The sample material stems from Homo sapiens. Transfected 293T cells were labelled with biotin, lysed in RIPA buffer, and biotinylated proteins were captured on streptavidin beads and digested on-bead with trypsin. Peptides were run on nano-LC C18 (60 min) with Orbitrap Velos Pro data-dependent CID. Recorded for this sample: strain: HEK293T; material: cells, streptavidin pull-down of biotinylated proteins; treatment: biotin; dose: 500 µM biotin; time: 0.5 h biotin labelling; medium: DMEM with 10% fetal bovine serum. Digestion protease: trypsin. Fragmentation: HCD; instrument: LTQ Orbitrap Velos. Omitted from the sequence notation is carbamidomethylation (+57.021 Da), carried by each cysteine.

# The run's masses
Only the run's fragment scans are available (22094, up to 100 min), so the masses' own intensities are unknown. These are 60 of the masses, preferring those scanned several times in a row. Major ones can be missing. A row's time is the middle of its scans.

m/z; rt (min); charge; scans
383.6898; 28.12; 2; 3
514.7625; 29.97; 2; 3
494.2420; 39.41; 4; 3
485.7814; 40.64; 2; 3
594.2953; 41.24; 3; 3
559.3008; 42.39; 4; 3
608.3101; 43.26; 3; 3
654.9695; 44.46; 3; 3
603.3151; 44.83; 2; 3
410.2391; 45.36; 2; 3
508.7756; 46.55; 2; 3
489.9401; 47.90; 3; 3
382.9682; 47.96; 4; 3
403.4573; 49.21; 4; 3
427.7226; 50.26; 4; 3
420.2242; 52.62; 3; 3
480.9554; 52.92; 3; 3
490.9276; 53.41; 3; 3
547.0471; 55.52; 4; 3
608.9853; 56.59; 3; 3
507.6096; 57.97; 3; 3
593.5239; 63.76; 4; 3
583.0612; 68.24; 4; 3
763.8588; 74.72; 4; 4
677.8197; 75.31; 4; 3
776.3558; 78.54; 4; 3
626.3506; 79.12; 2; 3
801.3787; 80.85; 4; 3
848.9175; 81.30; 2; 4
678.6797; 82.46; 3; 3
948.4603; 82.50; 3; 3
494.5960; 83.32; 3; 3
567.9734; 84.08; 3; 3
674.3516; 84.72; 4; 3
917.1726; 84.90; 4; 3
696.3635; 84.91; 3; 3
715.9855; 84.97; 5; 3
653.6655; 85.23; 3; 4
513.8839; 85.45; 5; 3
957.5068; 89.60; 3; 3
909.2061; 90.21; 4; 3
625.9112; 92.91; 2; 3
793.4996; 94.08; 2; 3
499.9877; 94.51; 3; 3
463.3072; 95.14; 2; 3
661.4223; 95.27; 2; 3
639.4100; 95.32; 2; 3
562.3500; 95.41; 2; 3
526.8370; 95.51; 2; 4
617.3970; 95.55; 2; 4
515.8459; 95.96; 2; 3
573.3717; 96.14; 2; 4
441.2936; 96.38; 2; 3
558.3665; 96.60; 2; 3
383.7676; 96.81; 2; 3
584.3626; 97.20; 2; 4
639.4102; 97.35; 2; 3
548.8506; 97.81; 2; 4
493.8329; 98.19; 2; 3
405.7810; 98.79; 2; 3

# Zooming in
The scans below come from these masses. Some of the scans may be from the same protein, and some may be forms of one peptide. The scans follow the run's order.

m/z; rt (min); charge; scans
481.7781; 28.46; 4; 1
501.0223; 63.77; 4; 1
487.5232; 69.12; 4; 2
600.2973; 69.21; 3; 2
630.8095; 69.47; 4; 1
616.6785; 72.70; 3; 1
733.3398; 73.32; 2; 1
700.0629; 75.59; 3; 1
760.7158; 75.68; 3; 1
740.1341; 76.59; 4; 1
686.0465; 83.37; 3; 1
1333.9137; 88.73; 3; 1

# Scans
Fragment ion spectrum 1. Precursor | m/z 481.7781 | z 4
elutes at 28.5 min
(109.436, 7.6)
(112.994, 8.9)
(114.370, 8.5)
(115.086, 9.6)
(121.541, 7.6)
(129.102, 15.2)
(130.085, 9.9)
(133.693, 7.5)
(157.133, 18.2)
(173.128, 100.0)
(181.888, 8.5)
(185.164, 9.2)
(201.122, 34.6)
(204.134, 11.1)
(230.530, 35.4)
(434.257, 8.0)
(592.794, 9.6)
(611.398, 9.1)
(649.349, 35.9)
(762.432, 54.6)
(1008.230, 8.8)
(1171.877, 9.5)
Fragment ions: y6 762.432, b2 +SI 201.122, a2 173.128
First choice: SISLAIGLFFLM[Oxidation]DVLLR [weak, 60%] / something unlisted [weak, 40%]
From: Phosphatidylinositol 3,4,5-trisphosphate 3-phosphatase TPTE2 (TPTE2, Q6XPS3), if the peptide is right

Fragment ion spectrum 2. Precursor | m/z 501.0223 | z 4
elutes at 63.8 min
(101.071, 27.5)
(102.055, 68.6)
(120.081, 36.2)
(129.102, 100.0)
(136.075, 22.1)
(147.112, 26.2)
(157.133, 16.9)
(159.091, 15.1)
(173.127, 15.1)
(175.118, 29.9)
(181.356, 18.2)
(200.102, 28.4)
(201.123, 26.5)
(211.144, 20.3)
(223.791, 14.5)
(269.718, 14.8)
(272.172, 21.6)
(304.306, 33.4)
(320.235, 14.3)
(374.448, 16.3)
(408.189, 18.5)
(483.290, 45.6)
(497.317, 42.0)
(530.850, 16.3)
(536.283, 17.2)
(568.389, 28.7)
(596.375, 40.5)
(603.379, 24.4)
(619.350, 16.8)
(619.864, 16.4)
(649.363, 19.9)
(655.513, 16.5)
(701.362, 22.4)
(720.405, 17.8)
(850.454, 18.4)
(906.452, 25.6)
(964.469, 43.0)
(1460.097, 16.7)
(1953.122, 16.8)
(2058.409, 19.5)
Fragment ions: y1 +K 147.112, y3 +TC 408.189, y4 +K 536.283, y5 +L 649.363, y6 +A 720.405, y8 +DE 964.469, b5 483.290, b6 +L 596.375, y1-H2O 129.102, int(GAA) 200.102, immonium E 102.055
First choice: SGKPILEGAALDEALKTCK [strong, 90%]
From: HAUS augmin-like complex subunit 3 (HAUS3, Q68CZ6)

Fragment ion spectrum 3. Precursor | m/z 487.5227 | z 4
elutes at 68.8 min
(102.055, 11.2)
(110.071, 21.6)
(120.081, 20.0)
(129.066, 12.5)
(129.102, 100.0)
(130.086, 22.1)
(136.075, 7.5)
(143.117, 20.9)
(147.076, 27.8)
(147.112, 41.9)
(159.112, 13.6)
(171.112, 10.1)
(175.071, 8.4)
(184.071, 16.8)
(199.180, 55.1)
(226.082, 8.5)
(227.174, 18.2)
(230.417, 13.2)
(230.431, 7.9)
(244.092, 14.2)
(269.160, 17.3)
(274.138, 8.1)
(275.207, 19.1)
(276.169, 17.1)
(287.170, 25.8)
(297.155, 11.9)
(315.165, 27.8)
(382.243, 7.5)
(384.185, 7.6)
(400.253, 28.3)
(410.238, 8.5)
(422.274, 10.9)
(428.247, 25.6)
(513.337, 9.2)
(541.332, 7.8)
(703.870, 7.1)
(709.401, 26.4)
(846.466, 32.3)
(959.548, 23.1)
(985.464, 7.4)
Fragment ions: y1 +K 147.112, y2 +K 275.207, y3 +F 422.274, y6 +GMV 709.401, y7 +H 846.466, y8 +L 959.548, y13++ 703.870, b2 +IL 227.174, b5 +GSG 428.247, b6 +I 541.332, y1-H2O 129.102, y1-NH3 130.086, b5-H2O 410.238, a2 199.180, a5 400.253, a6 513.337, int(LG-CO) 143.117, int(SS-CO) 147.076, int(LG) 171.112, int(SS) 175.071, int(SSV) 274.138, int(FK) 276.169, int(LGSG) 315.165, immonium H 110.071, immonium F 120.081
First choice: ILGSGISSSSVLHGMVFKK [very strong, 99%]
From: T-complex protein 1 subunit theta (CCT8, P50990)

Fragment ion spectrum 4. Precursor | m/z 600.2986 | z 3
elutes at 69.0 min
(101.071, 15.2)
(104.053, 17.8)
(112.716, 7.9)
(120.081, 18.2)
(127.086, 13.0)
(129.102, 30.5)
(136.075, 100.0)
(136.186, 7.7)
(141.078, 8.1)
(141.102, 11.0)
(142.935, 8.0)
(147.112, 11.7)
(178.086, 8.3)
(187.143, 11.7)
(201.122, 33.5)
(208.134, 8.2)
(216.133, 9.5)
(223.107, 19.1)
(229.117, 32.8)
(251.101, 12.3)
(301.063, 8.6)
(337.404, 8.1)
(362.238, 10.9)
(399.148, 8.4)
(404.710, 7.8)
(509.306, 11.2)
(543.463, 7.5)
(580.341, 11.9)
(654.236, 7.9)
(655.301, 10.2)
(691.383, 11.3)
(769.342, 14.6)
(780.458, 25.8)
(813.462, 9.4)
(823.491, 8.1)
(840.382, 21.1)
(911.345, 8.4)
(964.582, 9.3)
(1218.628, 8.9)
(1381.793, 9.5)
Fragment ions: y1 +K 147.112, y3 +SK 362.238, y4 +F 509.306, y5 +A 580.341, y7 +SL 780.458, y9 +AI 964.582, b2 +YS 251.101, y1-H2O 129.102, a2 223.107, int(GPED) 399.148, immonium F 120.081, immonium Y 136.075
First choice: YSGPEDDAAISLAFSKK [strong, 90%]
From: DNA topoisomerase 2-alpha (TOP2A, P11388)

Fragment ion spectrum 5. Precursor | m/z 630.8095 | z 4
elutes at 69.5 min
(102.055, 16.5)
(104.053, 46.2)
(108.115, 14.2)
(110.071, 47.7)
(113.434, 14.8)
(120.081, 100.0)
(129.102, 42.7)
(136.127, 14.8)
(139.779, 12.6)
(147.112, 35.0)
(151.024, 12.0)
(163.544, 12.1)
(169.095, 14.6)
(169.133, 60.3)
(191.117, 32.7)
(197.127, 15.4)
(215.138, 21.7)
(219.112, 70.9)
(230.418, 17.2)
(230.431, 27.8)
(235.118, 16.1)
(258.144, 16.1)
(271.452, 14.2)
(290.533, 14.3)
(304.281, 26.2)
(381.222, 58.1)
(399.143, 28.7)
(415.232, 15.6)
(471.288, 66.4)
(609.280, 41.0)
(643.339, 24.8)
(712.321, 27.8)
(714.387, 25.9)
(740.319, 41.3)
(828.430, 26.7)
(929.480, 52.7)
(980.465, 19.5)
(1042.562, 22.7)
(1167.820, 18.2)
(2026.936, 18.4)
Fragment ions: y1 +K 147.112, y4 +PVQ 471.288, y8 980.465, b3 +TCH 399.143, b5 +PI 609.280, b6 +M 740.319, y1-H2O 129.102, y2-NH3 258.144, a6 712.321, immonium M 104.053, immonium H 110.071, immonium F 120.081
First choice: TCHPIMPVASSFVLHCPDPVQK [strong, 90%]
From: Ubiquitin carboxyl-terminal hydrolase 54 (USP54, Q70EL1)

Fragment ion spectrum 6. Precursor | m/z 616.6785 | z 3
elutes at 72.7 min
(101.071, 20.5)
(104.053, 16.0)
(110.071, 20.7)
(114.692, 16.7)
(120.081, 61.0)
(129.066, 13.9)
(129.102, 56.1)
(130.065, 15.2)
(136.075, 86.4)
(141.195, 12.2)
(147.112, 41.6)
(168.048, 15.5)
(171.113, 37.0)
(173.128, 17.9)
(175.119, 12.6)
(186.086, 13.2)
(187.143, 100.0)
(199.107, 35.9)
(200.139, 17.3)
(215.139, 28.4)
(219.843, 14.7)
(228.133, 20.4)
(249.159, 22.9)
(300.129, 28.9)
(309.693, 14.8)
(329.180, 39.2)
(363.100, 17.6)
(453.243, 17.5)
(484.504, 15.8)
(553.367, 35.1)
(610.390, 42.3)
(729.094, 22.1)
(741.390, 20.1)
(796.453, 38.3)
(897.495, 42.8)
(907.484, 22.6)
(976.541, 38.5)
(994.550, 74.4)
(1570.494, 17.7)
Fragment ions: y1 +K 147.112, y5 553.367, y6 +G 610.390, y8 +GE 796.453, y9 +T 897.495, y10 +P 994.550, b2 +TL 215.139, b3 +N 329.180, b7 741.390, y1-H2O 129.102, y10-H2O 976.541, a2 187.143, int(PT-CO) 171.113, int(GQ) 186.086, int(PT) 199.107, int(LN-CO) 200.139, int(LN) 228.133, int(NGQ) 300.129, immonium Q 101.071
First choice: TLNINGQIPTGEGPPLVK [very strong, 99%]
From: Protein 4.1 (EPB41, P11171)

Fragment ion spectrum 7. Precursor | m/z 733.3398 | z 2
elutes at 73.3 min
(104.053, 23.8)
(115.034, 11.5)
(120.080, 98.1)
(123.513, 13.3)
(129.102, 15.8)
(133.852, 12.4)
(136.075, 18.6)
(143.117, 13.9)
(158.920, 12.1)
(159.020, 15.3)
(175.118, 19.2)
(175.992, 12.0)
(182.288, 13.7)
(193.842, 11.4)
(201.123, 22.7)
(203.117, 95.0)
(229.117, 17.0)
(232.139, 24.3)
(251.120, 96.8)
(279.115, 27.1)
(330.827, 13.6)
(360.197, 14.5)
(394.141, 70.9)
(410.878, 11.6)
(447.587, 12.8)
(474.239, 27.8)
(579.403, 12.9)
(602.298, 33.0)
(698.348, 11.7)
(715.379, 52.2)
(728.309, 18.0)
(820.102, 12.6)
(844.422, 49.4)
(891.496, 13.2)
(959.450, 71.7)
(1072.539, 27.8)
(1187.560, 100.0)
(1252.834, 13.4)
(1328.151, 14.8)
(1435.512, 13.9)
Fragment ions: y1 +R 175.118, y2 +G 232.139, y3 +Q 360.197, y4 +N 474.239, y5 +Q 602.298, y6 +L 715.379, y7 +E 844.422, y8 +D 959.450, y9 +L 1072.539, y10 +D 1187.560, b2 +FM 279.115, b3 +D 394.141, y6-NH3 698.348, a2 251.120, int(DL-CO) 201.123, int(DL) 229.117, immonium M 104.053, immonium F 120.080
First choice: FMDLDELQNQGR [very strong, 99%]
From: Ubiquitin carboxyl-terminal hydrolase 54 (USP54, Q70EL1)

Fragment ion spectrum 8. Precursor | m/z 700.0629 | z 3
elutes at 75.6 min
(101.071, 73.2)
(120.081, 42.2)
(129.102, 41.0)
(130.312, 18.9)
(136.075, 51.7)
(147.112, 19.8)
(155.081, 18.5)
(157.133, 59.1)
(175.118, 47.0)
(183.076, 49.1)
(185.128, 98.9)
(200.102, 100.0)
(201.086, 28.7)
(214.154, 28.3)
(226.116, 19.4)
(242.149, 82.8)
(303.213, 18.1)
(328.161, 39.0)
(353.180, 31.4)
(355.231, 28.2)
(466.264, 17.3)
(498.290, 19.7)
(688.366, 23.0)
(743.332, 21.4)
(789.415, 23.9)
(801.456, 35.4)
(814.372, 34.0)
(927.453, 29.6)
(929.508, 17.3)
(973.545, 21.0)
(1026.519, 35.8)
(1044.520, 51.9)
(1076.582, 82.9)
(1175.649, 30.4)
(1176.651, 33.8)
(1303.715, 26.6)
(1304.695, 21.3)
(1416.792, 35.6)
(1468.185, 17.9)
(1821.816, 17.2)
Fragment ions: y1 +R 175.118, y2 +K 303.213, y5 +QQE 688.366, y6 +L 801.456, y7 +Q 929.508, y8 +F 1076.582, y9 +V 1175.649, y10 +Q 1303.715, y11 +L 1416.792, b2 +AQ 200.102, b3 +Q 328.161, b2-NH3 183.076, int(QLL) 355.231, immonium Q 101.071, immonium F 120.081, y9 iso1 1176.651
First choice: AQQLLQLQVFQLQQEKR [very strong, 99%]
From: Leucine zipper putative tumor suppressor 2 (LZTS2, Q9BRK4)

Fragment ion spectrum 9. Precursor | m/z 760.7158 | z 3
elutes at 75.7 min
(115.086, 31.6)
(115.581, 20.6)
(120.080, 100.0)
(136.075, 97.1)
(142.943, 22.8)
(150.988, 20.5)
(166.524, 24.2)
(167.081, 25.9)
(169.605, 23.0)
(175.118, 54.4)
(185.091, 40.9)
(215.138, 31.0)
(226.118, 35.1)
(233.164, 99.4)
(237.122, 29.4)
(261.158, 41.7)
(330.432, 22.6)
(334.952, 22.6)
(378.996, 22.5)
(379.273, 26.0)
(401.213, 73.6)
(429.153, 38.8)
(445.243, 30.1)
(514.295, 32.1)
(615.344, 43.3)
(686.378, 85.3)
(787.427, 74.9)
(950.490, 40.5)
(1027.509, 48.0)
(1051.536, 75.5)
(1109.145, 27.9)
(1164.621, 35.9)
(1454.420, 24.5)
Fragment ions: y1 +R 175.118, y3 +PE 401.213, y4 +L 514.295, y5 +T 615.344, y6 +A 686.378, y7 +T 787.427, y8 +Y 950.490, y9 +T 1051.536, y10 +L 1164.621, b2 +FL 261.158, b4-H2O 445.243, a2 233.164, int(LT) 215.138, int(PQ) 226.118, int(PGCN) 429.153, immonium F 120.080, immonium Y 136.075
First choice: FLTTPGCNPQLTYTATLPER [very strong, 99%]
From: Ubiquitin carboxyl-terminal hydrolase 54 (USP54, Q70EL1)

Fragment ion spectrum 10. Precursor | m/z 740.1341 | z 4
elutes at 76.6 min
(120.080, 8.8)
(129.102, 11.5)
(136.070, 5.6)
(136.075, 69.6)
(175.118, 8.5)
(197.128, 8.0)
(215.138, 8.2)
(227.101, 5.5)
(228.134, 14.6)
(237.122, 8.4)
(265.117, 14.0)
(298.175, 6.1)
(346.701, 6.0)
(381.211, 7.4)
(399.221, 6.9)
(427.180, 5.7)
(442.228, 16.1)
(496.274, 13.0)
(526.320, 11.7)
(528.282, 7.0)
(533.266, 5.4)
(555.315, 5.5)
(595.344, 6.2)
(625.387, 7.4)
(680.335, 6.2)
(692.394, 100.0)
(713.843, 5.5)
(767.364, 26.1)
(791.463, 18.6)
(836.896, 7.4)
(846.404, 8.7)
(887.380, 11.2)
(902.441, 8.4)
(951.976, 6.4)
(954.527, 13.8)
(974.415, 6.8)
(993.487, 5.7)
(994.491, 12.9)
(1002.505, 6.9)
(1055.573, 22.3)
Fragment ions: y1 +R 175.118, y7 954.527, y8 +T 1055.573, y8++ 528.282, b16++ 951.976, b17++ +T 1002.505, b17-H2O++ 993.487, immonium F 120.080, immonium Y 136.075
First choice: LQYLAFMQPHLLGNEFTHLEFPRR [weak, 60%] / something unlisted [weak, 40%]
From: Protein phosphatase 1H (PPM1H, Q9ULR3), if the peptide is right

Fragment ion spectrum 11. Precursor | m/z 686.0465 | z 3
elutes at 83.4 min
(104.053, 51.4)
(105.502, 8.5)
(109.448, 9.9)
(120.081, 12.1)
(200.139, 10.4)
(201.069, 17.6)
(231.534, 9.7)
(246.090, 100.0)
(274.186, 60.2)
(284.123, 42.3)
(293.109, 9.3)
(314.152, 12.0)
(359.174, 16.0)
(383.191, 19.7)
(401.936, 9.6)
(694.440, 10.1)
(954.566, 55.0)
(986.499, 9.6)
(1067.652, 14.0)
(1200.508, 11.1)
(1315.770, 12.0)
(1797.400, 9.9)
Fragment ions: y2 +VR 274.186, y8 954.566, y9 +L 1067.652, y11 +TF 1315.770, b2 +MN 246.090, b3 +L 359.174, int(PGE) 284.123, int(PGEV) 383.191, immonium M 104.053, immonium F 120.081
First choice: MNLPGEVTFLPLNKLDVR [strong, 90%]
From: Structural maintenance of chromosomes protein 3 (SMC3, Q9UQE7)

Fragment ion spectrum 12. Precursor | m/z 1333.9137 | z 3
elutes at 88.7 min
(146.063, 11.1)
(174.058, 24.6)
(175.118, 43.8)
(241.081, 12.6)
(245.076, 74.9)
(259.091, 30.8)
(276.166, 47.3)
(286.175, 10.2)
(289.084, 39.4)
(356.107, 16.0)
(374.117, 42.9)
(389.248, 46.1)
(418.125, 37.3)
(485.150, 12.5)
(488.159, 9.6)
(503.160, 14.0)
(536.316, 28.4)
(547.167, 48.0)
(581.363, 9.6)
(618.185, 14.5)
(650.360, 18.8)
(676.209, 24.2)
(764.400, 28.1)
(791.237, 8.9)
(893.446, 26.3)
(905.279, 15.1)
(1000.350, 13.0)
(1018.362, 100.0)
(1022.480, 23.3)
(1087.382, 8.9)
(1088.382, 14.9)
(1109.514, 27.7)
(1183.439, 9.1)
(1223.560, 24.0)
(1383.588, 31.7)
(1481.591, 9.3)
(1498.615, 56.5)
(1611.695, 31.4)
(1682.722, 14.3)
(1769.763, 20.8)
Fragment ions: y1 +R 175.118, y2 +T 276.166, y3 +L 389.248, y4 +F 536.316, y5 +N 650.360, y6 +N 764.400, y7 +E 893.446, y8 +E 1022.480, y9 +S 1109.514, y10 +N 1223.560, y11 +C 1383.588, y12 +D 1498.615, y13 +L 1611.695, y14 +A 1682.722, y15 +S 1769.763, b1 +[Acetyl]-M 174.058, b2 +D 289.084, b3 +E 418.125, b4 +E 547.167, b5 +E 676.209, b6 +D 791.237, b7 +N 905.279, b8 +L 1018.362, y12-NH3 1481.591, b8-H2O 1000.350, b9-H2O 1087.382, a1 146.063, int(EE-H2O) 241.081, int(DE) 245.076, int(EE) 259.091, int(LTA) 286.175, int(DEE-H2O) 356.107, int(DEE) 374.117, int(EEDN) 488.159, int(DEEE) 503.160
First choice: [Acetyl]-MDEEEDNLSLLTALLEENESALDCNSEENNFLTR [strong, 90%]
From: Protein MCM10 homolog (MCM10, Q7L590)

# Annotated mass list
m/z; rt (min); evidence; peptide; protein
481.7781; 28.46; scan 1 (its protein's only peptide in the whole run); SISLAIGLFFLM[Oxidation]DVLLR (uncertain); TPTE2, if the peptide is right (rests on one peptide)
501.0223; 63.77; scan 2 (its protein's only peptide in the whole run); SGKPILEGAALDEALKTCK; HAUS3 (rests on one peptide)
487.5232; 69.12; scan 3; ILGSGISSSSVLHGMVFKK; CCT8
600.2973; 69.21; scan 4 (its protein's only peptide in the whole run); YSGPEDDAAISLAFSKK; TOP2A (rests on one peptide)
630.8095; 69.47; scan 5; TCHPIMPVASSFVLHCPDPVQK; USP54
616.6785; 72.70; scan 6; TLNINGQIPTGEGPPLVK; EPB41
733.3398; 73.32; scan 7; FMDLDELQNQGR; USP54
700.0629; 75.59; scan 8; AQQLLQLQVFQLQQEKR; LZTS2
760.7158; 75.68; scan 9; FLTTPGCNPQLTYTATLPER; USP54
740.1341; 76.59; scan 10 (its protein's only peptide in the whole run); LQYLAFMQPHLLGNEFTHLEFPRR (uncertain); PPM1H, if the peptide is right (rests on one peptide)
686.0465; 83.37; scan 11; MNLPGEVTFLPLNKLDVR; SMC3
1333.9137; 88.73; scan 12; [Acetyl]-MDEEEDNLSLLTALLEENESALDCNSEENNFLTR; MCM10

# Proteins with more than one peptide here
- Scans 5, 7 and 9: 3 peptides of Ubiquitin carboxyl-terminal hydrolase 54 (USP54, Q70EL1). These scans cover residues 778-789, 1071-1092 and 1556-1575 of its 1684 residues.